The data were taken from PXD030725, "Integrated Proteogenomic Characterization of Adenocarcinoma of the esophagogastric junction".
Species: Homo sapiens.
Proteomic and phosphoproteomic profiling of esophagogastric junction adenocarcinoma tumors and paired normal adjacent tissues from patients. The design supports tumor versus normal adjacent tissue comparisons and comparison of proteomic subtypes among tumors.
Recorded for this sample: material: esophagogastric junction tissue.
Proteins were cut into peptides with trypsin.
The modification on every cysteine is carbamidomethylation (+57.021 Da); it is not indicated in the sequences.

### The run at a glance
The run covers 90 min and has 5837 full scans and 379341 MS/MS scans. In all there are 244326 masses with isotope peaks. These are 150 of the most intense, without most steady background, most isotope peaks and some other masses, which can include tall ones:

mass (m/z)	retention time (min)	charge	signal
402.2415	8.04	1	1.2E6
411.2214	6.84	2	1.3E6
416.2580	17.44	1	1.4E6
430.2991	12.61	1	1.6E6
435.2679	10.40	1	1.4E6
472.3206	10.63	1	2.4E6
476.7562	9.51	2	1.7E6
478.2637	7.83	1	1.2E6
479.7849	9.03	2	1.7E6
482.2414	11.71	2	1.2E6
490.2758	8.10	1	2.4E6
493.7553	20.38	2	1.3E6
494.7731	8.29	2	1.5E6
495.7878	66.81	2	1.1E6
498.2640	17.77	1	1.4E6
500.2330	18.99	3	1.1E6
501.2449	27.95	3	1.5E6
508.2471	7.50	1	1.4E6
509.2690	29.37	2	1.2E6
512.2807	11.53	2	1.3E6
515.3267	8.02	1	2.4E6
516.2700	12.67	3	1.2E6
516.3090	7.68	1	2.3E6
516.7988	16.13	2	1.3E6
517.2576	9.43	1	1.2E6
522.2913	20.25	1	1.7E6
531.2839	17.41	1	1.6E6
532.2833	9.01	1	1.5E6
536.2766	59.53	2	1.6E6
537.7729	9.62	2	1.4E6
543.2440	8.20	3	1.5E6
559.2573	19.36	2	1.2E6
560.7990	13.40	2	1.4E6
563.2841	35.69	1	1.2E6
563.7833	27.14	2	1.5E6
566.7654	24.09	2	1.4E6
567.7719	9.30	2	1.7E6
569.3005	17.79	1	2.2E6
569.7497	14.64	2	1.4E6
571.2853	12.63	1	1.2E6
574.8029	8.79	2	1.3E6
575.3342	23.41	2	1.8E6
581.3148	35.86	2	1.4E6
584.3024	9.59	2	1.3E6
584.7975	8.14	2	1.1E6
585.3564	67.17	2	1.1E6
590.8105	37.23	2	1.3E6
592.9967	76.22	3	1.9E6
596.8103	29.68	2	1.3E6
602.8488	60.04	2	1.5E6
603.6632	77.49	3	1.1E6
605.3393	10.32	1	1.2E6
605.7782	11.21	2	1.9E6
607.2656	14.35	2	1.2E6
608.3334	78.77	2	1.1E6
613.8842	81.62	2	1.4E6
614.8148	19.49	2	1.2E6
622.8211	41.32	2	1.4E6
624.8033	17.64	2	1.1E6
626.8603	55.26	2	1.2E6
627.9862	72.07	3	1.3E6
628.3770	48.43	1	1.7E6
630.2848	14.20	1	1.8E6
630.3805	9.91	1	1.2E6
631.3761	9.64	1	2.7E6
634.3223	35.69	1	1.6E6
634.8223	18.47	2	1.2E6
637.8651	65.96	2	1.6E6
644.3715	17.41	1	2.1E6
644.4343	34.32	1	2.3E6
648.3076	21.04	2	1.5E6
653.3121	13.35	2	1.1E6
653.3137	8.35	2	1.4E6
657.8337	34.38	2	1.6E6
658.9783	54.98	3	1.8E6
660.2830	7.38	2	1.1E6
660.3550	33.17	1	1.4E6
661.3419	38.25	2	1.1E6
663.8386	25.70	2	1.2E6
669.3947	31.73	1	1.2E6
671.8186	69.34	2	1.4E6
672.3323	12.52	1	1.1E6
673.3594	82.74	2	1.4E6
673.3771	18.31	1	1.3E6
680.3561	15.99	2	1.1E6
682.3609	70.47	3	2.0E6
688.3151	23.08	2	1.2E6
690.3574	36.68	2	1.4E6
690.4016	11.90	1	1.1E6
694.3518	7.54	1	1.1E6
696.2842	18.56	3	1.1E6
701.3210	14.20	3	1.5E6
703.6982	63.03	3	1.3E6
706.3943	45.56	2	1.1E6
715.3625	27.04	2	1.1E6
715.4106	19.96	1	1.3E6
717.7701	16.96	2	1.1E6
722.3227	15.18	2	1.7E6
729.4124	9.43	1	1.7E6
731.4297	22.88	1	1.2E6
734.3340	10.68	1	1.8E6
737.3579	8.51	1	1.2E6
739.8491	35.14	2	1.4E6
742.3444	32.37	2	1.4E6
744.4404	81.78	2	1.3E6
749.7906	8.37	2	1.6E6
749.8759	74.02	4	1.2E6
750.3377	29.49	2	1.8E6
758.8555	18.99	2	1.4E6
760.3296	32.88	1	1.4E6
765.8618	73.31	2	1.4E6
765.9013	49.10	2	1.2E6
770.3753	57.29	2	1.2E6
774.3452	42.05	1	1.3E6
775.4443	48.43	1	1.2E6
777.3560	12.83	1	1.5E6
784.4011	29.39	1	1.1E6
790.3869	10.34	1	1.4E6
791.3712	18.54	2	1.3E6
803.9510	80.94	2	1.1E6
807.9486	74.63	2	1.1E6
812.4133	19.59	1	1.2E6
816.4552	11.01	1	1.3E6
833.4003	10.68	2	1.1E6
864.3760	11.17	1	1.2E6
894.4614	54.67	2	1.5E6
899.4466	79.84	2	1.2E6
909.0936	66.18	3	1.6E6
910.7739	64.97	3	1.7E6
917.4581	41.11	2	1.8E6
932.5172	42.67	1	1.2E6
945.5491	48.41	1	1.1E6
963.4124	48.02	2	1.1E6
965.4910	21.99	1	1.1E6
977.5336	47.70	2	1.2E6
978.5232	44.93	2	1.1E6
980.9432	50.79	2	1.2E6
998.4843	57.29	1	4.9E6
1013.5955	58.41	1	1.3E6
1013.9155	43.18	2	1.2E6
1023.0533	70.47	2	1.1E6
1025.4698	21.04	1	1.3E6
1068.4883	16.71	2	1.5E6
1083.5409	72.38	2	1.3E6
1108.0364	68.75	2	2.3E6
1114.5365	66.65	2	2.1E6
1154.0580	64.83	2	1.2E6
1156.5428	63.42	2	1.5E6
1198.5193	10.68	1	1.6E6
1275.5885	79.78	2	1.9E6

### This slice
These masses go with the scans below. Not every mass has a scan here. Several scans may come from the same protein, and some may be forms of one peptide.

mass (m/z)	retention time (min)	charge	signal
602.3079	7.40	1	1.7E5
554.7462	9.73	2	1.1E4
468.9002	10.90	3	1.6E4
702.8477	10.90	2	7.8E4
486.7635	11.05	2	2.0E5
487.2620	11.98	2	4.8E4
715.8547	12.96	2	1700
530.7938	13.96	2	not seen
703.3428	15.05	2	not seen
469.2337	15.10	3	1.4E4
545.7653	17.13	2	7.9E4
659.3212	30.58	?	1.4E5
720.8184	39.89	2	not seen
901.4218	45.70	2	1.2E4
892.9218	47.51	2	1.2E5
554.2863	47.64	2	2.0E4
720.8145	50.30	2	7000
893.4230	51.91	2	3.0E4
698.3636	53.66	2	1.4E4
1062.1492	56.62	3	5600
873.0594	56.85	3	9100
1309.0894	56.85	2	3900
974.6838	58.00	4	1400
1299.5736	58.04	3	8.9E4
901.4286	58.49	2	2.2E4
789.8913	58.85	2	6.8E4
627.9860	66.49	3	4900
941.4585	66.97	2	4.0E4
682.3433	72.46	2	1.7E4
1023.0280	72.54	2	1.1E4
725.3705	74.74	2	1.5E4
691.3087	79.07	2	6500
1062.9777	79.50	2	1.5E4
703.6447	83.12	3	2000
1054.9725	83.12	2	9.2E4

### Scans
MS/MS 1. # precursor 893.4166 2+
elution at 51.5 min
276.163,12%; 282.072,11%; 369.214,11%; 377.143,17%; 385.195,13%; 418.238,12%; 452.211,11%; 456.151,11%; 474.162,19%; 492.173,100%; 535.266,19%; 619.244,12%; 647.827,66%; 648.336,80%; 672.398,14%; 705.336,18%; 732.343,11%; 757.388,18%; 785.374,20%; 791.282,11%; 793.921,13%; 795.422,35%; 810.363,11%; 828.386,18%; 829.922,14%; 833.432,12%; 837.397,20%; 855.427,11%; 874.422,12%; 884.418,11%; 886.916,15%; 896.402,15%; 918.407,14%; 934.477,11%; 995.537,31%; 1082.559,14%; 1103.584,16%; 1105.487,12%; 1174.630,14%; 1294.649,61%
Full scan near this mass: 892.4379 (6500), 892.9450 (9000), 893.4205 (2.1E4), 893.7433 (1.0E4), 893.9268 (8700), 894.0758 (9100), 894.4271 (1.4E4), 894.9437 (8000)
Suggested sequence: MSASDPN[+0.9840]SSIFLTDTAK
Probability: 0.85
Other contenders: something unlisted (prob. 0.15)
Peaks accounted for:
| m/z | ion |
|---|---|
| 535.266 | y5+ |
| 795.422 | y7+ |
| 995.537 | y9+ |
| 1082.559 | y10+ |
| 1294.649 | y12+ |
| 647.827 | y12++ |
| 705.336 | y13++ |
| 377.143 | b4+ |
| 492.173 | b5+ |
| 791.282 | b8+ |
| 474.162 | b5-H2O+ |
| 884.418 | parent-H2O++ |

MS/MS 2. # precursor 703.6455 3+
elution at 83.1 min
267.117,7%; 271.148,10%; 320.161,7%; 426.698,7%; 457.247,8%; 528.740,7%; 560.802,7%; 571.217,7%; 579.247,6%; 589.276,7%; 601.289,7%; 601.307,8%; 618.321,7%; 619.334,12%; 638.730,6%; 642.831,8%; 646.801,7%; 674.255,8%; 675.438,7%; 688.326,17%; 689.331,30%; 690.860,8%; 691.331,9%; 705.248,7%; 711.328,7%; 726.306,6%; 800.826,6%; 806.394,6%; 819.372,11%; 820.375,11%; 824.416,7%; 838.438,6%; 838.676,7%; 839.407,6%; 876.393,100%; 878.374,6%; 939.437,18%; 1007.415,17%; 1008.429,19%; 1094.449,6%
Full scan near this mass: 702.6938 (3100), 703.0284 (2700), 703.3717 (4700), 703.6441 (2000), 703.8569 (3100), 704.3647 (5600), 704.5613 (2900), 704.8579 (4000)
Suggested sequence: TFIFSDLDYMGMSSGFYK
Probability: 0.99
Peaks accounted for:
| m/z | ion |
|---|---|
| 457.247 | y3+ |
| 601.307 | y5+ |
| 688.326 | y6+ |
| 819.372 | y7+ |
| 876.393 | y8+ |
| 1007.415 | y9+ |
| 800.826 | y14++ |
| 711.328 | b6+ |
| 824.416 | b7+ |
| 939.437 | b8+ |
| 806.394 | b7-H2O+ |
| 820.375 | y7+ isotope |

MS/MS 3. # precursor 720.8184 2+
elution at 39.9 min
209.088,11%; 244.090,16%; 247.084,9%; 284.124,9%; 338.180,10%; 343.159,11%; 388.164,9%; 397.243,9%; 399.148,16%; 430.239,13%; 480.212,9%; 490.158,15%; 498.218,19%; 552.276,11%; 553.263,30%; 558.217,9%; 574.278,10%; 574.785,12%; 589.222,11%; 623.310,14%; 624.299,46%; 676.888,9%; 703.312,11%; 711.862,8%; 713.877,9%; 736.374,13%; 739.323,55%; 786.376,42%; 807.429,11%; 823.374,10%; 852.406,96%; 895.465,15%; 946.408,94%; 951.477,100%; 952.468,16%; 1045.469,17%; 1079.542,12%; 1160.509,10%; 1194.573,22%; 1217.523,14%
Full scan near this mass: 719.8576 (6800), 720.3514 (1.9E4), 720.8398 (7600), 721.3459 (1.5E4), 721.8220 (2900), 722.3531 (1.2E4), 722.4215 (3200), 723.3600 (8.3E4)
Suggested sequence: DMN[+0.9840]QVLDAYENK
Probability: 0.95
Peaks accounted for:
| m/z | ion |
|---|---|
| 553.263 | y4+ |
| 624.299 | y5+ |
| 739.323 | y6+ |
| 852.406 | y7+ |
| 951.477 | y8+ |
| 1079.542 | y9+ |
| 1194.573 | y10+ |
| 490.158 | b4+ |
| 589.222 | b5+ |
| 244.090 | internal N[+0.9840]Q |
| 343.159 | internal N[+0.9840]QV |

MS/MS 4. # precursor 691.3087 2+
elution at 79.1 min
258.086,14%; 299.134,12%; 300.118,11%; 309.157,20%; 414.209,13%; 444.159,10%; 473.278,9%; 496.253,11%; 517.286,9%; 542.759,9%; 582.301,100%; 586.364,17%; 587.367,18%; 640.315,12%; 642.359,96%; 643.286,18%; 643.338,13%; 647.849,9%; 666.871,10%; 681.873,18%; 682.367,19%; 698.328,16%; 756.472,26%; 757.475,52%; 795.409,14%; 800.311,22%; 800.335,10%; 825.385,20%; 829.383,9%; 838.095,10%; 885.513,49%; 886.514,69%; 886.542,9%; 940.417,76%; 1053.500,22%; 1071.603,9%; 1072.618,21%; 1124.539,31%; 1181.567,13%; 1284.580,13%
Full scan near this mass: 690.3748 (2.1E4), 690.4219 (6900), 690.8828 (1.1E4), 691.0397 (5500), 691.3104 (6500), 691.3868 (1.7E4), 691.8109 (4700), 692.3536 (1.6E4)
Suggested sequence: PCAIDQDPYFR
Probability: 0.99
Peaks accounted for:
| m/z | ion |
|---|---|
| 582.301 | y4+ |
| 825.385 | y6+ |
| 940.417 | y7+ |
| 1053.500 | y8+ |
| 1124.539 | y9+ |
| 1284.580 | y10+ |
| 258.086 | b2+ |
| 800.335 | b7+ |

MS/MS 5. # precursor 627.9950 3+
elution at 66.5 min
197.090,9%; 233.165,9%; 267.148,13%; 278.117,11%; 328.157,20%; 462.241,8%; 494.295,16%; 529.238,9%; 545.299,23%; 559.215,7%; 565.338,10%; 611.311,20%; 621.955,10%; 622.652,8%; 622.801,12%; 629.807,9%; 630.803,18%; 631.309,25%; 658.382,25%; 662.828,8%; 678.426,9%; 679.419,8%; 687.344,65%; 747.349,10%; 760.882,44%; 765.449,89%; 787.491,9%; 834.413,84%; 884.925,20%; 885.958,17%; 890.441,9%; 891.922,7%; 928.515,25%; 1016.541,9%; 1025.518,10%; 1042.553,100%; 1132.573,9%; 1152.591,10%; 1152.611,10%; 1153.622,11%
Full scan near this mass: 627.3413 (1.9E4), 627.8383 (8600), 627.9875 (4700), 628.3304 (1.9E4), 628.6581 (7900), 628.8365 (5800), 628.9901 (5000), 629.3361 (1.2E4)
Suggested sequence: LTFFLEDDDKLEQIR
Probability: 0.99
Peaks accounted for:
| m/z | ion |
|---|---|
| 545.299 | y4+ |
| 658.382 | y5+ |
| 1016.541 | y8+ |
| 630.803 | y10++ |
| 687.344 | y11++ |
| 760.882 | y12++ |
| 834.413 | y13++ |
| 884.925 | y14++ |
| 631.309 | y10++ isotope |

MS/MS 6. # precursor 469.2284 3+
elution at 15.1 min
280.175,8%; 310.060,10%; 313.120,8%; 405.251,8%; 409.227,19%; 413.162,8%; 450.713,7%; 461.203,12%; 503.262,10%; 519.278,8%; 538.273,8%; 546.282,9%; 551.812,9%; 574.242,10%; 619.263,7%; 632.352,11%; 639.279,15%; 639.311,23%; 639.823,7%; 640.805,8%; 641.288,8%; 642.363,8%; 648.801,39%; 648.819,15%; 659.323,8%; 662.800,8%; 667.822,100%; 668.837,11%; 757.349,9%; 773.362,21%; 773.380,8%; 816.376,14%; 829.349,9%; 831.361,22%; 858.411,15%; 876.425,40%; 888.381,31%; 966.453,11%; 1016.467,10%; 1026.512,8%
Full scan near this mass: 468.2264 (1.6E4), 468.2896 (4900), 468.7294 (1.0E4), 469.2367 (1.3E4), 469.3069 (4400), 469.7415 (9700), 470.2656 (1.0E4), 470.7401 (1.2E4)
Suggested sequence: AGN[+0.9840]ASKDEIDSAVK
Probability: 0.85
Other contenders: something unlisted (prob. 0.15)
Peaks accounted for:
| m/z | ion |
|---|---|
| 519.278 | y5+ |
| 632.352 | y6+ |
| 876.425 | y8+ |
| 546.282 | y10++ |
| 639.311 | y12++ |
| 667.822 | y13++ |
| 858.411 | y8-H2O+ |

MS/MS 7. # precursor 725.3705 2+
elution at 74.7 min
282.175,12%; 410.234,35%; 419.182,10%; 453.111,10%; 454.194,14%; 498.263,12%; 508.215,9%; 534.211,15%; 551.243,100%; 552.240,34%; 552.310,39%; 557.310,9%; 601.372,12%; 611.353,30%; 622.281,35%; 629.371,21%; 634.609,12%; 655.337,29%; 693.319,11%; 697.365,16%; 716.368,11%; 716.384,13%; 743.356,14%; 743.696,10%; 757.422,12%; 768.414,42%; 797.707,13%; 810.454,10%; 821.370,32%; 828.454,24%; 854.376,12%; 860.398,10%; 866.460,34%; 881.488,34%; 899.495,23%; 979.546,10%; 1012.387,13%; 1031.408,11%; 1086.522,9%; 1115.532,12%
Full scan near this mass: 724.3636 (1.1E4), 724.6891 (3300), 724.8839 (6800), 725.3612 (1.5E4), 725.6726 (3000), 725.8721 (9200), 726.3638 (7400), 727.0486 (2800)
Suggested sequence: ISFPAIQAAPSFSN
Probability: 0.90
Peaks accounted for:
| m/z | ion |
|---|---|
| 454.194 | y4+ |
| 551.243 | y5+ |
| 622.281 | y6+ |
| 693.319 | y7+ |
| 821.370 | y8+ |
| 629.371 | b6+ |
| 757.422 | b7+ |
| 828.454 | b8+ |
| 899.495 | b9+ |
| 534.211 | y5-NH3+ |
| 611.353 | b6-H2O+ |
| 810.454 | b8-H2O+ |
| 881.488 | b9-H2O+ |
| 601.372 | a6+ |
| 716.368 | parent-H2O++ |
| 552.310 | internal PAIQAA |

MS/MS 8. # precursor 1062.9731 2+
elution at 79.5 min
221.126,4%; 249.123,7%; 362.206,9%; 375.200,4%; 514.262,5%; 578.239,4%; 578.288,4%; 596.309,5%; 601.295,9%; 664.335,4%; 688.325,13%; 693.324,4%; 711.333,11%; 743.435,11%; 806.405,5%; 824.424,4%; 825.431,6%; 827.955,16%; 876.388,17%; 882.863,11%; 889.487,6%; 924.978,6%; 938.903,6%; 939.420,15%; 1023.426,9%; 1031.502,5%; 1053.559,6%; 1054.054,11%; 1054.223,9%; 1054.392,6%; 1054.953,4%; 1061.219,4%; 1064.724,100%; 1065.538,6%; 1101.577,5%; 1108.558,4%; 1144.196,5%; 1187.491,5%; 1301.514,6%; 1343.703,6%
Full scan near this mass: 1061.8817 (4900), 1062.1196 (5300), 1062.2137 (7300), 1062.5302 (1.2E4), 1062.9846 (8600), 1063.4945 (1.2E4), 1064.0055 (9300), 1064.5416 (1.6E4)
Compared with scan 2, this peptide measures about 16.02 Da heavier. The peaks in common include scan 2's b6+, b7+, y5+, y6+ and y8+. Shifted by that mass: scan 2's y9+ to 1023.426.
Suggested sequence: TFIFSDLDYM[+15.9949]GMSSGFYK
Probability: 0.98
Peaks accounted for:
| m/z | ion |
|---|---|
| 514.262 | y4+ |
| 601.295 | y5+ |
| 688.325 | y6+ |
| 876.388 | y8+ |
| 1023.426 | y9+ |
| 1301.514 | y11+ |
| 938.903 | y16++ |
| 249.123 | b2+ |
| 362.206 | b3+ |
| 596.309 | b5+ |
| 711.333 | b6+ |
| 824.424 | b7+ |
| 578.288 | b5-H2O+ |
| 693.324 | b6-H2O+ |
| 806.405 | b7-H2O+ |
| 221.126 | a2+ |

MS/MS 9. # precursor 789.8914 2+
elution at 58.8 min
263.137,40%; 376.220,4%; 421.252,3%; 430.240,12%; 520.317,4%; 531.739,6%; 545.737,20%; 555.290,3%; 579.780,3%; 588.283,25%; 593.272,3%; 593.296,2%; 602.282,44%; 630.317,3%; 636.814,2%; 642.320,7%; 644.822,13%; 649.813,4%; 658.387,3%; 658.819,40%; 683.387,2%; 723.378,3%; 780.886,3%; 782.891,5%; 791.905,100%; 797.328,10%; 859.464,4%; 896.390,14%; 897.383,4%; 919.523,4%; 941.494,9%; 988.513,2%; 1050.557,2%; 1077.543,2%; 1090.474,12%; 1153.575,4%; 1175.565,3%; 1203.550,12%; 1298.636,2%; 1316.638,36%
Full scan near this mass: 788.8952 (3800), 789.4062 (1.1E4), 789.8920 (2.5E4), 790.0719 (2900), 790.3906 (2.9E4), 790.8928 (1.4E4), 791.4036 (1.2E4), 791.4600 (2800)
Suggested sequence: GPSSEAMHVGHLIPF
Probability: 0.99
Peaks accounted for:
| m/z | ion |
|---|---|
| 263.137 | y2+ |
| 376.220 | y3+ |
| 683.387 | y6+ |
| 919.523 | y8+ |
| 1050.557 | y9+ |
| 797.328 | b8+ |
| 896.390 | b9+ |
| 1090.474 | b11+ |
| 545.737 | b11++ |
| 1203.550 | b12+ |
| 602.282 | b12++ |
| 1316.638 | b13+ |
| 658.819 | b13++ |
| 593.272 | b12-H2O++ |
| 1298.636 | b13-H2O+ |
| 649.813 | b13-H2O++ |
| 1175.565 | a12+ |
| 780.886 | parent-H2O++ |
| 421.252 | internal GHLI |

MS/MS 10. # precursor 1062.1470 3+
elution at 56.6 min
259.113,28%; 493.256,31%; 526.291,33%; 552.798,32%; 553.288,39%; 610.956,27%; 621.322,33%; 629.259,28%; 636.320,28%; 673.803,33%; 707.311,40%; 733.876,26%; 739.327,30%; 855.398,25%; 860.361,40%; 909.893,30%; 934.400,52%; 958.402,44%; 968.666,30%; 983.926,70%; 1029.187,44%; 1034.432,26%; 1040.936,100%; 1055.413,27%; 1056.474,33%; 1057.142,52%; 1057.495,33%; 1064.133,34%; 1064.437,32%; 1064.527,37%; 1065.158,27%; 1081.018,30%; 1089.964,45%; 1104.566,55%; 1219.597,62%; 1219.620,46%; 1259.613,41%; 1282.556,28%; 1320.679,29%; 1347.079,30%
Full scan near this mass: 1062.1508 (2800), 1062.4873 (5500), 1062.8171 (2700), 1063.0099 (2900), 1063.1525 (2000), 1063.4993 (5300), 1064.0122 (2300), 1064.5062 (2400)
Suggested sequence: PAPTSNHGPDATEAEEDFVDPWTVQTSSAK
Probability: 0.60
Other contenders: something unlisted (prob. 0.40)
Peaks accounted for:
| m/z | ion |
|---|---|
| 493.256 | y5+ |
| 621.322 | y6+ |
| 1104.566 | y10+ |
| 552.798 | y10++ |
| 1219.597 | y11+ |
| 855.398 | y15++ |
| 673.803 | b14++ |
| 860.361 | b17++ |
| 1040.936 | b20++ |
| 1282.556 | b24++ |
| 1056.474 | parent-NH3+++ |

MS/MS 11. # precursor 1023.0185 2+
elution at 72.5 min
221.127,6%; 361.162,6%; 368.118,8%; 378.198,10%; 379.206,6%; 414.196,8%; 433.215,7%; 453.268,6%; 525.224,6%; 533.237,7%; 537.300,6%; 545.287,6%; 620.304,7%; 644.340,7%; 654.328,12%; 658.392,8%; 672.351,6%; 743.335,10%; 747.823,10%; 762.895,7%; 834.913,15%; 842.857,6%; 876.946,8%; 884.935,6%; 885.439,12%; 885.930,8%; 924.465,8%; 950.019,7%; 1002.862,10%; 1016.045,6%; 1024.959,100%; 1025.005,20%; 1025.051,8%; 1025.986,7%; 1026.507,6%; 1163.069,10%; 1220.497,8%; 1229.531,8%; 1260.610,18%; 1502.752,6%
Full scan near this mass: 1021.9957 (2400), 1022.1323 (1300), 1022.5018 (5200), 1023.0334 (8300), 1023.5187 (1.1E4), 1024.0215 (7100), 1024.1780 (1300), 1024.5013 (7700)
Suggested sequence: YLTFFLEDDDKLEQIR
Probability: 0.75
Other contenders: something unlisted (prob. 0.25)
Peaks accounted for:
| m/z | ion |
|---|---|
| 658.392 | y5+ |
| 1260.610 | y10+ |
| 884.935 | y14++ |
| 378.198 | b3+ |
| 672.351 | b5+ |
| 1502.752 | y12-H2O+ |
| 654.328 | b5-H2O+ |
| 885.439 | y14++ isotope |

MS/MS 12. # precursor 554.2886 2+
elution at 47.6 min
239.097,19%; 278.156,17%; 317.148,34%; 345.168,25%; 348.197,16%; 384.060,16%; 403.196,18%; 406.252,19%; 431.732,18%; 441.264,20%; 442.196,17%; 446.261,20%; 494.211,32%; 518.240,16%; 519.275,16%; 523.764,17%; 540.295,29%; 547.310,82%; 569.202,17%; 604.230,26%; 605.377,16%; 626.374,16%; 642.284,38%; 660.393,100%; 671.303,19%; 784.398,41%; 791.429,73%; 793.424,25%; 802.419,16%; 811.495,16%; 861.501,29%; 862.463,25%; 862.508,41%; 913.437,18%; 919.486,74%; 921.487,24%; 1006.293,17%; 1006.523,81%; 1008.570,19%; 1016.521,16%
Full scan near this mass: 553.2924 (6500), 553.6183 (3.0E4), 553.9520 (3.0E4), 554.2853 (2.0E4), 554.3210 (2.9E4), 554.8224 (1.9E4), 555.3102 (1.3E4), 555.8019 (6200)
Suggested sequence: TSGAMLTGELK
Probability: 0.99
Peaks accounted for:
| m/z | ion |
|---|---|
| 446.261 | y4+ |
| 547.310 | y5+ |
| 660.393 | y6+ |
| 791.429 | y7+ |
| 862.463 | y8+ |
| 431.732 | y8++ |
| 919.486 | y9+ |
| 1006.523 | y10+ |
| 317.148 | b4+ |

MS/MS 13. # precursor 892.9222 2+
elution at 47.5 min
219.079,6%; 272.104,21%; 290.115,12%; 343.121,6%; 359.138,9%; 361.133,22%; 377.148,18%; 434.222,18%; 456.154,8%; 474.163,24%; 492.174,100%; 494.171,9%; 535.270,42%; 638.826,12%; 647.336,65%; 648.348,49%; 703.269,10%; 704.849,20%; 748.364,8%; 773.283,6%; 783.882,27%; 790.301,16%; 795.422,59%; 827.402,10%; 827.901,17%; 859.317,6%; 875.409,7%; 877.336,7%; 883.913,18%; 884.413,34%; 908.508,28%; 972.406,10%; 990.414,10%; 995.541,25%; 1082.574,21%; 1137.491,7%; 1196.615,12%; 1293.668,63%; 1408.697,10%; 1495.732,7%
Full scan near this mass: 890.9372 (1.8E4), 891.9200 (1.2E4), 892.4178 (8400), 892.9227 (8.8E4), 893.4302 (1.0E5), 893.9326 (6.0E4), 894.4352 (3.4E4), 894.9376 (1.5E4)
Relative to scan 1, the neutral mass is about 0.99 Da lighter. Recurring here: scan 1's b4+, b5+, y5+, y7+, y9+ and y10+. Moved by the same mass, divided by the ion's charge: scan 1's b8+ to 790.301, y12+ to 1293.668, y12++ to 647.336, y13++ to 704.849.
Suggested sequence: MSASDPNSSIFLTDTAK
Probability: 0.99
Peaks accounted for:
| m/z | ion |
|---|---|
| 434.222 | y4+ |
| 535.270 | y5+ |
| 648.348 | y6+ |
| 795.422 | y7+ |
| 908.508 | y8+ |
| 995.541 | y9+ |
| 1082.574 | y10+ |
| 1196.615 | y11+ |
| 1293.668 | y12+ |
| 647.336 | y12++ |
| 1408.697 | y13+ |
| 704.849 | y13++ |
| 1495.732 | y14+ |
| 748.364 | y14++ |
| 783.882 | y15++ |
| 827.402 | y16++ |
| 219.079 | b2+ |
| 290.115 | b3+ |
| 377.148 | b4+ |
| 492.174 | b5+ |
| 703.269 | b7+ |
| 790.301 | b8+ |
| 877.336 | b9+ |
| 990.414 | b10+ |
| 1137.491 | b11+ |
| 638.826 | y12-NH3++ |
| 272.104 | b3-H2O+ |
| 359.138 | b4-H2O+ |
| 474.163 | b5-H2O+ |
| 773.283 | b8-NH3+ |
| 859.317 | b9-H2O+ |
| 972.406 | b10-H2O+ |
| 883.913 | parent-H2O++ |
| 884.413 | parent-NH3++ |
| 361.133 | internal SASD |
| 827.901 | y16++ isotope |

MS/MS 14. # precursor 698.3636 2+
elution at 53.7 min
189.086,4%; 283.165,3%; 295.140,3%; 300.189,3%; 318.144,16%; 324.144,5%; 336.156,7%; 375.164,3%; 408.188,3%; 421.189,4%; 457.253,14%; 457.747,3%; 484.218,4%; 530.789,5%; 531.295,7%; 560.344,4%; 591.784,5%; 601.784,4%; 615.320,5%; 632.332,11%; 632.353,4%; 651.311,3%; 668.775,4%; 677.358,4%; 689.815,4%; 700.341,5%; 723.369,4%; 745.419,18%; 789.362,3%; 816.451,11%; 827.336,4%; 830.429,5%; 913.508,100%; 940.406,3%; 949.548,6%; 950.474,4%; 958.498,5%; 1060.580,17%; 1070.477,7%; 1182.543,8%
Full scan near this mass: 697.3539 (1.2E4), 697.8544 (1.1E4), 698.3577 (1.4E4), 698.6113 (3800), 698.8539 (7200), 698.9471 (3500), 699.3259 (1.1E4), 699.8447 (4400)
Suggested sequence: STFFPALQGAQTK
Probability: 0.99
Peaks accounted for:
| m/z | ion |
|---|---|
| 632.332 | y6+ |
| 745.419 | y7+ |
| 816.451 | y8+ |
| 913.508 | y9+ |
| 457.253 | y9++ |
| 1060.580 | y10+ |
| 530.789 | y10++ |
| 189.086 | b2+ |
| 336.156 | b3+ |
| 651.311 | b6+ |
| 318.144 | b3-H2O+ |

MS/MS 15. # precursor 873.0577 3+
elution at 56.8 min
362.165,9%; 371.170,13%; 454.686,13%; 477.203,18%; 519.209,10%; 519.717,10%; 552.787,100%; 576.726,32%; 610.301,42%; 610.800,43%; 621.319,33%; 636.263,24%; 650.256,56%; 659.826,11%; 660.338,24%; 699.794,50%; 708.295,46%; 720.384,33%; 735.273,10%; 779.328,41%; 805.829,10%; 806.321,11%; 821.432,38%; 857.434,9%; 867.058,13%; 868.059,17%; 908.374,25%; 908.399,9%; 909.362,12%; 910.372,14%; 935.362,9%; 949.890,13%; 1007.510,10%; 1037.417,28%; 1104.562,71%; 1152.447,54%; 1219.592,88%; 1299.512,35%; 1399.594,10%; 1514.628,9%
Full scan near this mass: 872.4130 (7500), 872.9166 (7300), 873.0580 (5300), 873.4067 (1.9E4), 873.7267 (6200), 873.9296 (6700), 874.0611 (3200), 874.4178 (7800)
Suggested sequence: HGPDATEAEEDFVDPWTVQTSSAK
Probability: 0.99
Peaks accounted for:
| m/z | ion |
|---|---|
| 621.319 | y6+ |
| 720.384 | y7+ |
| 821.432 | y8+ |
| 1007.510 | y9+ |
| 1104.562 | y10+ |
| 552.787 | y10++ |
| 1219.592 | y11+ |
| 610.301 | y11++ |
| 659.826 | y12++ |
| 708.295 | b7+ |
| 779.328 | b8+ |
| 908.374 | b9+ |
| 454.686 | b9++ |
| 1037.417 | b10+ |
| 519.209 | b10++ |
| 1152.447 | b11+ |
| 576.726 | b11++ |
| 1299.512 | b12+ |
| 650.256 | b12++ |
| 699.794 | b13++ |
| 805.829 | b15++ |
| 867.058 | parent-H2O+++ |
| 610.800 | y11++ isotope |

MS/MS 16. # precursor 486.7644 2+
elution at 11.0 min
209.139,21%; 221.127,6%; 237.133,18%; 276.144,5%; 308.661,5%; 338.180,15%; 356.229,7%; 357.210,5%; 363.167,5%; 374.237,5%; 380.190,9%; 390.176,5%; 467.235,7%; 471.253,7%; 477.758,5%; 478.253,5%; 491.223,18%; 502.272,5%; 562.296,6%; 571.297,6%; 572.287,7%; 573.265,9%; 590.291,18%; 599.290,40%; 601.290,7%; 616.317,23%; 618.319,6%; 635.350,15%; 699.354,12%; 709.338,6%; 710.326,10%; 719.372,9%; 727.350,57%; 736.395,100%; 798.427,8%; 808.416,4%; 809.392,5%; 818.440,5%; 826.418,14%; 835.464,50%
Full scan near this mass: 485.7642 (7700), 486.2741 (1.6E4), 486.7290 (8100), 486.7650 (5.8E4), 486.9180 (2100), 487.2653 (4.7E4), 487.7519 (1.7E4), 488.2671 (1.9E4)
Suggested sequence: HVTFNQVK
Probability: 0.99
Peaks accounted for:
| m/z | ion |
|---|---|
| 374.237 | y3+ |
| 635.350 | y5+ |
| 736.395 | y6+ |
| 835.464 | y7+ |
| 237.133 | b2+ |
| 338.180 | b3+ |
| 599.290 | b5+ |
| 727.350 | b6+ |
| 826.418 | b7+ |
| 356.229 | y3-H2O+ |
| 357.210 | y3-NH3+ |
| 471.253 | y4-NH3+ |
| 618.319 | y5-NH3+ |
| 719.372 | y6-NH3+ |
| 818.440 | y7-NH3+ |
| 467.235 | b4-H2O+ |
| 709.338 | b6-H2O+ |
| 710.326 | b6-NH3+ |
| 808.416 | b7-H2O+ |
| 809.392 | b7-NH3+ |
| 209.139 | a2+ |
| 571.297 | a5+ |
| 699.354 | a6+ |
| 798.427 | a7+ |
| 477.758 | parent-H2O++ |
| 478.253 | parent-NH3++ |
| 363.167 | internal TFN |
| 390.176 | internal FNQ |
| 491.223 | internal TFNQ |

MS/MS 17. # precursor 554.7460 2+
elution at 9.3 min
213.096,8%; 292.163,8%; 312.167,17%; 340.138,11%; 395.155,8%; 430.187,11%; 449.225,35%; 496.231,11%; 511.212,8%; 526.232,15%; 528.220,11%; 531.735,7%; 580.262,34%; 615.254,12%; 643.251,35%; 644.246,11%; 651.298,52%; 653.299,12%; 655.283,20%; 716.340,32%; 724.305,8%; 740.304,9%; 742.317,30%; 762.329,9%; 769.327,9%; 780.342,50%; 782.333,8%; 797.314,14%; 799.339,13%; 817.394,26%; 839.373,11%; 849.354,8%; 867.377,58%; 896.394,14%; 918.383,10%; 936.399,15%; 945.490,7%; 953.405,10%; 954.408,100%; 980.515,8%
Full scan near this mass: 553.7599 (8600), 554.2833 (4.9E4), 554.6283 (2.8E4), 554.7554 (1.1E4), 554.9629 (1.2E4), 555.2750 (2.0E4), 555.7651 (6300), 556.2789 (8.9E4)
Against scan 9, this peptide measures about 470.29 Da lighter. Shared peaks include that scan's b8+ and b9+. Moved by the same mass: scan 9's y6+ to 213.096 (y2+ here), y8+ to 449.225 (y4+ here), y9+ to 580.262 (y5+ here).
Suggested sequence: GPSSEAMHVGH
Probability: 0.99
Peaks accounted for:
| m/z | ion |
|---|---|
| 213.096 | y2+ |
| 312.167 | y3+ |
| 449.225 | y4+ |
| 580.262 | y5+ |
| 651.298 | y6+ |
| 780.342 | y7+ |
| 867.377 | y8+ |
| 954.408 | y9+ |
| 526.232 | y10++ |
| 797.314 | b8+ |
| 896.394 | b9+ |
| 953.405 | b10+ |
| 762.329 | y7-H2O+ |
| 849.354 | y8-H2O+ |
| 936.399 | y9-H2O+ |
| 511.212 | b6-H2O+ |
| 769.327 | a8+ |

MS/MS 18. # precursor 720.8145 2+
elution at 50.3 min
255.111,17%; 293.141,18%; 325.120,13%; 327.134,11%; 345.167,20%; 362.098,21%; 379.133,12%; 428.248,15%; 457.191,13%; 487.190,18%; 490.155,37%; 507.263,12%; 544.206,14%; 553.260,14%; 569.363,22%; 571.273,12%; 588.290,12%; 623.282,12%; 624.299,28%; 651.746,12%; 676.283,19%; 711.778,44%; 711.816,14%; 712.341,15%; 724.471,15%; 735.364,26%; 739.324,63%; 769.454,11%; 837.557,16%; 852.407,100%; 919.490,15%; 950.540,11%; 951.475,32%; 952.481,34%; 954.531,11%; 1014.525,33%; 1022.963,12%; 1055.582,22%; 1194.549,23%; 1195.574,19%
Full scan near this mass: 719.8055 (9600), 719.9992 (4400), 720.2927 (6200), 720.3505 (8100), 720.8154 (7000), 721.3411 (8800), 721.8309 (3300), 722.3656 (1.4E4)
Same precursor as scan 3, but 10 min later. Shared peaks include that scan's b4+, y4+, y5+, y6+, y7+, y8+ and y10+.
Suggested sequence: DMN[+0.9840]QVLDAYENK
Probability: 0.95
Peaks accounted for:
| m/z | ion |
|---|---|
| 553.260 | y4+ |
| 624.299 | y5+ |
| 739.324 | y6+ |
| 852.407 | y7+ |
| 951.475 | y8+ |
| 1194.549 | y10+ |
| 362.098 | b3+ |
| 490.155 | b4+ |
| 711.816 | parent-H2O++ |
| 952.481 | y8+ isotope |

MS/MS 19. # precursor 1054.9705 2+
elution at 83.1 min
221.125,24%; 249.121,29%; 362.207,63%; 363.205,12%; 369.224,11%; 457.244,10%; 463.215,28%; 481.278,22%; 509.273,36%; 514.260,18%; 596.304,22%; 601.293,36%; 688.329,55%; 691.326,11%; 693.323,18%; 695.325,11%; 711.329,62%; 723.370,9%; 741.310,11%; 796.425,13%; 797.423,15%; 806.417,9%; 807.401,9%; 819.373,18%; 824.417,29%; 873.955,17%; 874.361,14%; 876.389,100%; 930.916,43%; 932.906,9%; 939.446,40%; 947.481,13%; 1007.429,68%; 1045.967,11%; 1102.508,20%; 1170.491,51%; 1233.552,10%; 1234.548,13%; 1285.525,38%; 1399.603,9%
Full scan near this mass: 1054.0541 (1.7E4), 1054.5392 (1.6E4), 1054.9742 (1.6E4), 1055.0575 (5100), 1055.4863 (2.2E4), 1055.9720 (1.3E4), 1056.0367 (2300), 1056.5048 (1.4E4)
The same neutral mass as scan 2, in a different charge state and at about the same time. Shared peaks include scan 2's b7+, b8+, y3+, y5+, y6+, y7+, y8+ and y9+.
Suggested sequence: TFIFSDLDYMGMSSGFYK
Probability: 0.99
Peaks accounted for:
| m/z | ion |
|---|---|
| 457.244 | y3+ |
| 514.260 | y4+ |
| 601.293 | y5+ |
| 688.329 | y6+ |
| 819.373 | y7+ |
| 876.389 | y8+ |
| 1007.429 | y9+ |
| 1170.491 | y10+ |
| 1285.525 | y11+ |
| 874.361 | y15++ |
| 930.916 | y16++ |
| 249.121 | b2+ |
| 362.207 | b3+ |
| 509.273 | b4+ |
| 596.304 | b5+ |
| 711.329 | b6+ |
| 824.417 | b7+ |
| 939.446 | b8+ |
| 1102.508 | b9+ |
| 1233.552 | b10+ |
| 693.323 | b6-H2O+ |
| 806.417 | b7-H2O+ |
| 221.125 | a2+ |
| 481.278 | a4+ |
| 796.425 | a7+ |
| 1045.967 | parent-H2O++ |
| 463.215 | internal IFSD |
| 1234.548 | b10+ isotope |

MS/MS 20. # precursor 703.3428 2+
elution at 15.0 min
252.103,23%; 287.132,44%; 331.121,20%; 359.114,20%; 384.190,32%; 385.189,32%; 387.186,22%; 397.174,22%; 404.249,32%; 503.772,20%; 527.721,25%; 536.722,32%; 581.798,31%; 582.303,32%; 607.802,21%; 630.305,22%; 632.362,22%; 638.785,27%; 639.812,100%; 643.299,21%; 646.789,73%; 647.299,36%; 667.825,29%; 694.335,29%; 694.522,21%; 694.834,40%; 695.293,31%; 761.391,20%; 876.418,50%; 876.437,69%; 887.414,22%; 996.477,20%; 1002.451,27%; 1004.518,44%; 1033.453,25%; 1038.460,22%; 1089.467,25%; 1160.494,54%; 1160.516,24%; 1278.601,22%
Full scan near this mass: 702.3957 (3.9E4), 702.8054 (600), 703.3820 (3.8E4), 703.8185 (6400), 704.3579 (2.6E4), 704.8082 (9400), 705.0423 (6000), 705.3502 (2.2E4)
Same neutral mass as scan 6, at another charge and at about the same time. Shared peaks include scan 6's y6+, y8+ and y13++.
Suggested sequence: AGN[+0.9840]ASKDEIDSAVK
Probability: 0.95
Peaks accounted for:
| m/z | ion |
|---|---|
| 404.249 | y4+ |
| 632.362 | y6+ |
| 761.391 | y7+ |
| 876.437 | y8+ |
| 1004.518 | y9+ |
| 581.798 | y11++ |
| 667.825 | y13++ |
| 887.414 | b9+ |
| 1002.451 | b10+ |
| 1089.467 | b11+ |
| 1160.516 | b12+ |
| 630.305 | y12-H2O++ |
| 536.722 | b11-NH3++ |
| 694.335 | parent-H2O++ |
| 694.834 | parent-NH3++ |
| 387.186 | internal IDSA |
| 582.303 | y11++ isotope |

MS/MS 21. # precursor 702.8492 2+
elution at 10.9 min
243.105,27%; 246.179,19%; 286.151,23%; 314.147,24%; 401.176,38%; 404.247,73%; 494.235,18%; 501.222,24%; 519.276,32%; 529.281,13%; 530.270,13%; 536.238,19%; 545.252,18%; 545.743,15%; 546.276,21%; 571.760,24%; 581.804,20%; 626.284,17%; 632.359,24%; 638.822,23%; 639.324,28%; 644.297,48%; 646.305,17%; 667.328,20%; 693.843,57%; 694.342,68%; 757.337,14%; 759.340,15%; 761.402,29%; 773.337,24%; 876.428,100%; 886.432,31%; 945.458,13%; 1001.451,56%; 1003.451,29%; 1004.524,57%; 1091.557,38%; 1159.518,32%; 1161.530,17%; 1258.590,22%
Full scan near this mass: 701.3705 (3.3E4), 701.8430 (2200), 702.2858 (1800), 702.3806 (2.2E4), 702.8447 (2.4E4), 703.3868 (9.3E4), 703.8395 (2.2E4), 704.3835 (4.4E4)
Relative to scan 6, this peptide measures about 0.98 Da lighter. Shared peaks include that scan's y5+, y6+, y8+ and y10++. Shifted by that mass, divided by the ion's charge: scan 6's y12++ to 638.822, y13++ to 667.328.
Suggested sequence: AGNASKDEIDSAVK
Probability: 0.99
Peaks accounted for:
| m/z | ion |
|---|---|
| 246.179 | y2+ |
| 404.247 | y4+ |
| 519.276 | y5+ |
| 632.359 | y6+ |
| 761.402 | y7+ |
| 876.428 | y8+ |
| 1004.524 | y9+ |
| 1091.557 | y10+ |
| 546.276 | y10++ |
| 581.804 | y11++ |
| 638.822 | y12++ |
| 667.328 | y13++ |
| 243.105 | b3+ |
| 314.147 | b4+ |
| 401.176 | b5+ |
| 529.281 | b6+ |
| 644.297 | b7+ |
| 773.337 | b8+ |
| 886.432 | b9+ |
| 1001.451 | b10+ |
| 501.222 | b10++ |
| 1159.518 | b12+ |
| 1258.590 | b13+ |
| 626.284 | b7-H2O+ |
| 536.238 | b11-NH3++ |
| 571.760 | b12-NH3++ |
| 286.151 | a4+ |
| 693.843 | parent-H2O++ |
| 694.342 | parent-NH3++ |
| 639.324 | y12++ isotope |

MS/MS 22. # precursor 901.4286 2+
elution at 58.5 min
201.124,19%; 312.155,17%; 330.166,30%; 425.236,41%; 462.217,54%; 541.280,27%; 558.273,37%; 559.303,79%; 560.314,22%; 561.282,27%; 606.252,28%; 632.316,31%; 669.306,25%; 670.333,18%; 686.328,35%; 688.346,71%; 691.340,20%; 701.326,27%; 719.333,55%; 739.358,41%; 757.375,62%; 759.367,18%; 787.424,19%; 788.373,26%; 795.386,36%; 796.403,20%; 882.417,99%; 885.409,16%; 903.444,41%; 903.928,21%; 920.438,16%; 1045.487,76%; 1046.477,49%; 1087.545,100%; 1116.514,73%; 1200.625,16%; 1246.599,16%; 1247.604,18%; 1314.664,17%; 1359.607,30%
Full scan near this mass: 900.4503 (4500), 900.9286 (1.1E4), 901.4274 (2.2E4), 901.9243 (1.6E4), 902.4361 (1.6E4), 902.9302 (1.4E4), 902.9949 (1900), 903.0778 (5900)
Suggested sequence: DLTLDQAYSYAVEN[+0.9840]AK
Probability: 0.90
Peaks accounted for:
| m/z | ion |
|---|---|
| 462.217 | y4+ |
| 561.282 | y5+ |
| 632.316 | y6+ |
| 795.386 | y7+ |
| 882.417 | y8+ |
| 1045.487 | y9+ |
| 1116.514 | y10+ |
| 1359.607 | y12+ |
| 330.166 | b3+ |
| 558.273 | b5+ |
| 686.328 | b6+ |
| 757.375 | b7+ |
| 920.438 | b8+ |
| 312.155 | b3-H2O+ |
| 425.236 | b4-H2O+ |
| 669.306 | b6-NH3+ |
| 739.358 | b7-H2O+ |
| 201.124 | a2+ |

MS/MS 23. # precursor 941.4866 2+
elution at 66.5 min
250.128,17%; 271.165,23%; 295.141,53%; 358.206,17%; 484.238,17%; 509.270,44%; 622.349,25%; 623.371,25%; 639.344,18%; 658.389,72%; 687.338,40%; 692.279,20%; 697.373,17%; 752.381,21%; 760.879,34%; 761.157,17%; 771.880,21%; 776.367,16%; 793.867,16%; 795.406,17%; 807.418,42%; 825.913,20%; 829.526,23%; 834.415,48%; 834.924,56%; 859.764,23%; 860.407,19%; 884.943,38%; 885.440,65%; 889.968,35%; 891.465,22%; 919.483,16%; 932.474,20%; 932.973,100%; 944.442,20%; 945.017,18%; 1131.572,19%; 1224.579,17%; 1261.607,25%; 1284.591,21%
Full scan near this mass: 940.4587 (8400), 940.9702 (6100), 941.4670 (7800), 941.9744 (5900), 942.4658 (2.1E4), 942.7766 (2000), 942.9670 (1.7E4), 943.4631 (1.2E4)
The same neutral mass as scan 5, at another charge and at about the same time. Recurring here: that scan's y5+, y11++, y12++, y13++ and y14++.
Suggested sequence: LTFFLEDDDKLEQIR
Probability: 0.95
Peaks accounted for:
| m/z | ion |
|---|---|
| 658.389 | y5+ |
| 1131.572 | y9+ |
| 687.338 | y11++ |
| 760.879 | y12++ |
| 834.415 | y13++ |
| 884.943 | y14++ |
| 509.270 | b4+ |
| 622.349 | b5+ |
| 1224.579 | b10+ |
| 752.381 | y12-NH3++ |
| 825.913 | y13-NH3++ |
| 932.474 | parent-H2O++ |
| 932.973 | parent-NH3++ |
| 295.141 | internal FF |
| 885.440 | y14++ isotope |

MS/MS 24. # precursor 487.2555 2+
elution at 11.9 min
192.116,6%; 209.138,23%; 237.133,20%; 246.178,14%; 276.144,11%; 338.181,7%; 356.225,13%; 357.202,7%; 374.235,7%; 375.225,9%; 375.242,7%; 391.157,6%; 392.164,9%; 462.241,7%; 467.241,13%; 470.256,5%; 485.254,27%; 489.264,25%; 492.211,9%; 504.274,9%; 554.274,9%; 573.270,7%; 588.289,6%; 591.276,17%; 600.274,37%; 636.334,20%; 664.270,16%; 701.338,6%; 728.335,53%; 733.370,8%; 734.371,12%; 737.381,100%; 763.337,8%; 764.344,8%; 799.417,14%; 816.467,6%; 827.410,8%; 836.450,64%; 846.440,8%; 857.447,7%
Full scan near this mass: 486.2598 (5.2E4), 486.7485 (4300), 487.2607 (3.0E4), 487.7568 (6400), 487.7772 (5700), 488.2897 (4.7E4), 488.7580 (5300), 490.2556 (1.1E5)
Against scan 16, this peptide measures about 0.98 Da heavier. Shared peaks include that scan's b2+, b3+ and y3+. Shifted by that mass: scan 16's b5+ to 600.274, b6+ to 728.335, b7+ to 827.410, y5+ to 636.334, y6+ to 737.381.
Suggested sequence: HVTFN[+0.9840]QVK
Probability: 0.95
Peaks accounted for:
| m/z | ion |
|---|---|
| 246.178 | y2+ |
| 374.235 | y3+ |
| 489.264 | y4+ |
| 636.334 | y5+ |
| 737.381 | y6+ |
| 836.450 | y7+ |
| 237.133 | b2+ |
| 338.181 | b3+ |
| 485.254 | b4+ |
| 600.274 | b5+ |
| 728.335 | b6+ |
| 827.410 | b7+ |
| 467.241 | b4-H2O+ |
| 209.138 | a2+ |
| 492.211 | internal TFN[+0.9840]Q |

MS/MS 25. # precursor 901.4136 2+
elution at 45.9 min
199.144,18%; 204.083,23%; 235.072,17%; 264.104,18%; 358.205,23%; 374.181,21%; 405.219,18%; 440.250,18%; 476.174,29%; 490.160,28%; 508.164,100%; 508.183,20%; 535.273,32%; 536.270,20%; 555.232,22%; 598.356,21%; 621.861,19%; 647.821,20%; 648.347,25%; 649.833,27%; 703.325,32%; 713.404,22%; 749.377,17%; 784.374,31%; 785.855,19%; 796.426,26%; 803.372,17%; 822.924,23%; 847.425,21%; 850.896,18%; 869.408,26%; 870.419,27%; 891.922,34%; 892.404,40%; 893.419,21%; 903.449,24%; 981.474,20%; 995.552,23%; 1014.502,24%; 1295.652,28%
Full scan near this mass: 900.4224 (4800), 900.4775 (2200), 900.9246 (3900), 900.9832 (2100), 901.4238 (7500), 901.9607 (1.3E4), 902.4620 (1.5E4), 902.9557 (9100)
Suggested sequence: M[+15.9949]SASDPN[+0.9840]SSIFLTDTAK
Probability: 0.25
Other contenders: M[+15.9949]SASDPNSSIFLTDTAK via the M+1 peak (prob. 0.10); something unlisted (prob. 0.65)
Either deamidation, or the instrument picked a heavier isotope.
Peaks accounted for (top candidate):
| m/z | ion |
|---|---|
| 535.273 | y5+ |
| 648.347 | y6+ |
| 647.821 | y12++ |
| 784.374 | y15++ |
| 235.072 | b2+ |
| 508.164 | b5+ |
| 490.160 | b5-H2O+ |
| 869.408 | parent-CH4SO++ |
| 892.404 | parent-H2O++ |

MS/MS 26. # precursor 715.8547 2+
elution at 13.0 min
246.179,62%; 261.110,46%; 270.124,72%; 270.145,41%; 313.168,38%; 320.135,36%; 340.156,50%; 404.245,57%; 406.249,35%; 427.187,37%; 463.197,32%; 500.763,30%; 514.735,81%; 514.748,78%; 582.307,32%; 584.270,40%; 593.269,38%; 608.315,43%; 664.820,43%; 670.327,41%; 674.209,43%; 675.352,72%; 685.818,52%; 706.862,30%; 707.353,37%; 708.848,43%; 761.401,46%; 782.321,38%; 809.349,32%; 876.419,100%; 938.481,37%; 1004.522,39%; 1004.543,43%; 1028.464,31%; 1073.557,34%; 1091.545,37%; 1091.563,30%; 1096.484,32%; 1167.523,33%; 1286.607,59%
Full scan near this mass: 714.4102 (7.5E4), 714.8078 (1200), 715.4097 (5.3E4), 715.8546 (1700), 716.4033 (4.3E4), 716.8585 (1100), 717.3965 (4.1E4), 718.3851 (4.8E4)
Suggested sequence: [+26.0157]-AGNASKDEIDSAVK
Probability: 0.35
Other contenders: something unlisted (prob. 0.65)
Peaks accounted for:
| m/z | ion |
|---|---|
| 246.179 | y2+ |
| 404.245 | y4+ |
| 761.401 | y7+ |
| 876.419 | y8+ |
| 1004.522 | y9+ |
| 1091.563 | y10+ |
| 340.156 | b4+ |
| 427.187 | b5+ |
| 670.327 | b7+ |
| 593.269 | b12++ |
| 1073.557 | y10-H2O+ |
| 782.321 | b8-NH3+ |
| 1096.484 | b11-H2O+ |
| 1167.523 | b12-H2O+ |
| 584.270 | b12-H2O++ |
| 706.862 | parent-H2O++ |
| 707.353 | parent-NH3++ |

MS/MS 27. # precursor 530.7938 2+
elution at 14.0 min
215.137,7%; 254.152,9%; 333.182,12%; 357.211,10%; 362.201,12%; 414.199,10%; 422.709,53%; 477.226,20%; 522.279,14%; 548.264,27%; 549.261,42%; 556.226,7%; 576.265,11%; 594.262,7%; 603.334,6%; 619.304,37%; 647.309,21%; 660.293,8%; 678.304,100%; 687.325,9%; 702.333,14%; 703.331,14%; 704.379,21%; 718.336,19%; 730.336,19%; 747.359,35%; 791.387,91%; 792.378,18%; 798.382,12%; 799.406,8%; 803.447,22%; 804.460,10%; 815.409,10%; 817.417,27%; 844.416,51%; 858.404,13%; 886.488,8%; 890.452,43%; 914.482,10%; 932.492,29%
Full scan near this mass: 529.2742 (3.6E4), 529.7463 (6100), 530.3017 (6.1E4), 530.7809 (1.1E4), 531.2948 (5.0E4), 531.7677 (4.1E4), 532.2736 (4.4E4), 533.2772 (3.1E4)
Suggested sequence: KEVTDEIVK
Probability: 0.99
Peaks accounted for:
| m/z | ion |
|---|---|
| 603.334 | y5+ |
| 704.379 | y6+ |
| 803.447 | y7+ |
| 932.492 | y8+ |
| 357.211 | b3+ |
| 702.333 | b6+ |
| 815.409 | b7+ |
| 914.482 | b8+ |
| 798.382 | b7-NH3+ |
| 886.488 | a8+ |
| 522.279 | parent-NH3++ |
Apparently also in the isolation window: ATVLESEGTR (2+, m/z 531.77): y5+ 549.261, y6+ 678.304, y7+ 791.387, y8+ 890.452

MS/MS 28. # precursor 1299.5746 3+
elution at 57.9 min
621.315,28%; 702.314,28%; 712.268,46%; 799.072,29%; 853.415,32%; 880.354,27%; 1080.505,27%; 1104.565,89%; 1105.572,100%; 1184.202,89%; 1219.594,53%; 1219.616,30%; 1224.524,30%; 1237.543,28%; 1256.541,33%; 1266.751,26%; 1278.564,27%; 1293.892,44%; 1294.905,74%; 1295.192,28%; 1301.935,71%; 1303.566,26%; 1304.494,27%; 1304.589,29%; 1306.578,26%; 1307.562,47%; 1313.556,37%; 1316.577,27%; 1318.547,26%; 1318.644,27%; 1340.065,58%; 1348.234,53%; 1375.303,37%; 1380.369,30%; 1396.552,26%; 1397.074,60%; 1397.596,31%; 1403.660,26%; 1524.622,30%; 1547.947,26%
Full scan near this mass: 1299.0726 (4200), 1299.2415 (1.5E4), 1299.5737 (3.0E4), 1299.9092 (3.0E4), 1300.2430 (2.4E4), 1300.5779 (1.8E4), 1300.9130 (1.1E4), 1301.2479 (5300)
Suggested sequence: ADCPPGNPAPTSNHGPDATEAEEDFVDPWTVQTSSAK via the M+1 peak
Probability: 0.50
Other contenders: ADCPPGNPAPTSN[+0.9840]HGPDATEAEEDFVDPWTVQTSSAK (prob. 0.05); something unlisted (prob. 0.45)
Either deamidation, or the instrument picked a heavier isotope.
Peaks accounted for (top candidate):
| m/z | ion |
|---|---|
| 621.315 | y6+ |
| 1104.565 | y10+ |
| 1219.594 | y11+ |
| 1318.644 | y12+ |
| 712.268 | b7+ |
| 880.354 | b9+ |
| 1396.552 | b27++ |
| 1105.572 | y10+ isotope |

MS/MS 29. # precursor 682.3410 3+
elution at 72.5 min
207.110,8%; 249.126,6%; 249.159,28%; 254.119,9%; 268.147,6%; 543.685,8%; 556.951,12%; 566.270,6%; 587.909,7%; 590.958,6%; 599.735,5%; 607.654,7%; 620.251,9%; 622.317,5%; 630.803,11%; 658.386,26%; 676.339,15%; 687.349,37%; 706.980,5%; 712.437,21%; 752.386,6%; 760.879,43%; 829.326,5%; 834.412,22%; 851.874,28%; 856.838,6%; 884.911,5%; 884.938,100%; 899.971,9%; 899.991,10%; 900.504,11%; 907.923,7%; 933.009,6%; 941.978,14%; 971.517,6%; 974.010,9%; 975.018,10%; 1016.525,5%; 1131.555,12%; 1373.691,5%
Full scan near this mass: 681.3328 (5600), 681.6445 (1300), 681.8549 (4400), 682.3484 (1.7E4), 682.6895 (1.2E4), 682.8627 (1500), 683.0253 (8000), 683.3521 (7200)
Relative to scan 5, the neutral mass is about 163.04 Da heavier. Shared peaks include scan 5's y5+, y8+, y10++, y11++, y12++, y13++ and y14++.
Suggested sequence: YLTFFLEDDDKLEQIR
Probability: 0.99
Peaks accounted for:
| m/z | ion |
|---|---|
| 658.386 | y5+ |
| 1016.525 | y8+ |
| 1131.555 | y9+ |
| 630.803 | y10++ |
| 1373.691 | y11+ |
| 687.349 | y11++ |
| 760.879 | y12++ |
| 834.412 | y13++ |
| 884.938 | y14++ |
| 249.159 | a2+ |
| 676.339 | parent-H2O+++ |

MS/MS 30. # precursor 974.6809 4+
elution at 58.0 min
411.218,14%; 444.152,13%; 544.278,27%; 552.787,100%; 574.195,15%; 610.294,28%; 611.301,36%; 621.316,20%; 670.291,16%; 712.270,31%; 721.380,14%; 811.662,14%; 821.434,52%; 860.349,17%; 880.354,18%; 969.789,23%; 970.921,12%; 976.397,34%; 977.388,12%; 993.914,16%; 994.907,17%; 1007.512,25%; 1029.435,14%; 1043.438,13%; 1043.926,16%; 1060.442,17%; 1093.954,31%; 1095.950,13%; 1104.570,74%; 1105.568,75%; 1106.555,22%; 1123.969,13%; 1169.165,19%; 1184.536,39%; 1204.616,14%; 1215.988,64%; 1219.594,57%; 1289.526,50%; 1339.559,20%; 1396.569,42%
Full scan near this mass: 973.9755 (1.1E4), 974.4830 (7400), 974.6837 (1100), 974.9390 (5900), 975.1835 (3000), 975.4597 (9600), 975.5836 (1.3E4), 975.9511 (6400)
Compared with scan 15, the neutral mass is about 1278.54 Da heavier. Recurring here: that scan's y6+, y8+, y9+, y10+, y10++, y11+ and y11++. Moved by the same mass, divided by the ion's charge: that scan's b9++ to 1093.954 (b22++ here), b11++ to 1215.988 (b24++ here), b12++ to 1289.526 (b25++ here).
Suggested sequence: ADCPPGNPAPTSNHGPDATEAEEDFVDPWTVQTSSAK
Probability: 0.90
Peaks accounted for:
| m/z | ion |
|---|---|
| 621.316 | y6+ |
| 821.434 | y8+ |
| 411.218 | y8++ |
| 1007.512 | y9+ |
| 1104.570 | y10+ |
| 552.787 | y10++ |
| 1219.594 | y11+ |
| 610.294 | y11++ |
| 444.152 | b4+ |
| 712.270 | b7+ |
| 880.354 | b9+ |
| 993.914 | b20++ |
| 1029.435 | b21++ |
| 1093.954 | b22++ |
| 1215.988 | b24++ |
| 1289.526 | b25++ |
| 1396.569 | b27++ |
| 544.278 | y10-NH3++ |
| 1060.442 | b11-H2O+ |
| 1105.568 | y10+ isotope |

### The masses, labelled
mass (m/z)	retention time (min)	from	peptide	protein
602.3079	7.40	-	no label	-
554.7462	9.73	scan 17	GPSSEAMHVGH	WARS1
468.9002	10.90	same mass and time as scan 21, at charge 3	AGNASKDEIDSAVK	WARS1
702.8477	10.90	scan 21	AGNASKDEIDSAVK	WARS1
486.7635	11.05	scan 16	HVTFNQVK	WARS1
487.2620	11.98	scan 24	HVTFN[+0.9840]QVK	WARS1
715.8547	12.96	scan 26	[+26.0157]-AGNASKDEIDSAVK (only a guess)	WARS1, if the peptide is right
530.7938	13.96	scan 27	KEVTDEIVK	WARS1
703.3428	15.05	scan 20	AGN[+0.9840]ASKDEIDSAVK	WARS1
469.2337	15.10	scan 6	AGN[+0.9840]ASKDEIDSAVK	WARS1
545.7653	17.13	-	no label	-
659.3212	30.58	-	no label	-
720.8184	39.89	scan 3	DMN[+0.9840]QVLDAYENK	WARS1
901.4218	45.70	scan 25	M[+15.9949]SASDPN[+0.9840]SSIFLTDTAK (only a guess)	WARS1, if the peptide is right
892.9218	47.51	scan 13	MSASDPNSSIFLTDTAK	WARS1
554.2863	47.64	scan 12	TSGAMLTGELK	WARS1
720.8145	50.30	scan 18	DMN[+0.9840]QVLDAYENK	WARS1
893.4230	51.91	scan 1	MSASDPN[+0.9840]SSIFLTDTAK	WARS1
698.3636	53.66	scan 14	STFFPALQGAQTK	WARS1
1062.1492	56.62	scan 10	PAPTSNHGPDATEAEEDFVDPWTVQTSSAK (uncertain)	WARS1, if the peptide is right
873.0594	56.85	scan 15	HGPDATEAEEDFVDPWTVQTSSAK	WARS1
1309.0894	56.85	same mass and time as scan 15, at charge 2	HGPDATEAEEDFVDPWTVQTSSAK	WARS1
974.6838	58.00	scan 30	ADCPPGNPAPTSNHGPDATEAEEDFVDPWTVQTSSAK	WARS1
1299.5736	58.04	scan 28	ADCPPGNPAPTSNHGPDATEAEEDFVDPWTVQTSSAK via the M+1 peak (uncertain)	WARS1, if the peptide is right
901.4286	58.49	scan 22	DLTLDQAYSYAVEN[+0.9840]AK	WARS1
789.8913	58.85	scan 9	GPSSEAMHVGHLIPF	WARS1
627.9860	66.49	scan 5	LTFFLEDDDKLEQIR	WARS1
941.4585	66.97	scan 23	LTFFLEDDDKLEQIR	WARS1
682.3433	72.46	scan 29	YLTFFLEDDDKLEQIR	WARS1
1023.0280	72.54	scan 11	YLTFFLEDDDKLEQIR (uncertain)	WARS1, if the peptide is right
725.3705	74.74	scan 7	ISFPAIQAAPSFSN	WARS1
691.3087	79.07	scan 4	PCAIDQDPYFR	WARS1
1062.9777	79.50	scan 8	TFIFSDLDYM[+15.9949]GMSSGFYK	WARS1
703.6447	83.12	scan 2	TFIFSDLDYMGMSSGFYK	WARS1
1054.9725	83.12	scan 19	TFIFSDLDYMGMSSGFYK	WARS1

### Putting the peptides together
- Scans 1, 2, 3, 4, 5, 6, 7, 8, 9, 12, 13, 14, 15, 16, 17, 18, 19, 20, 21, 22, 23, 24, 27, 29 and 30: 17 peptides of Tryptophan--tRNA ligase, cytoplasmic (WARS1, P23381). These scans cover residues 28-41, 60-96, 142-153, 163-177, 205-220, 232-249, 257-264, 278-291, 308-318, 337-366, 402-417, 421-431 and 450-458 of its 471 residues. Scans 10, 11, 25, 26 and 28 may belong here too.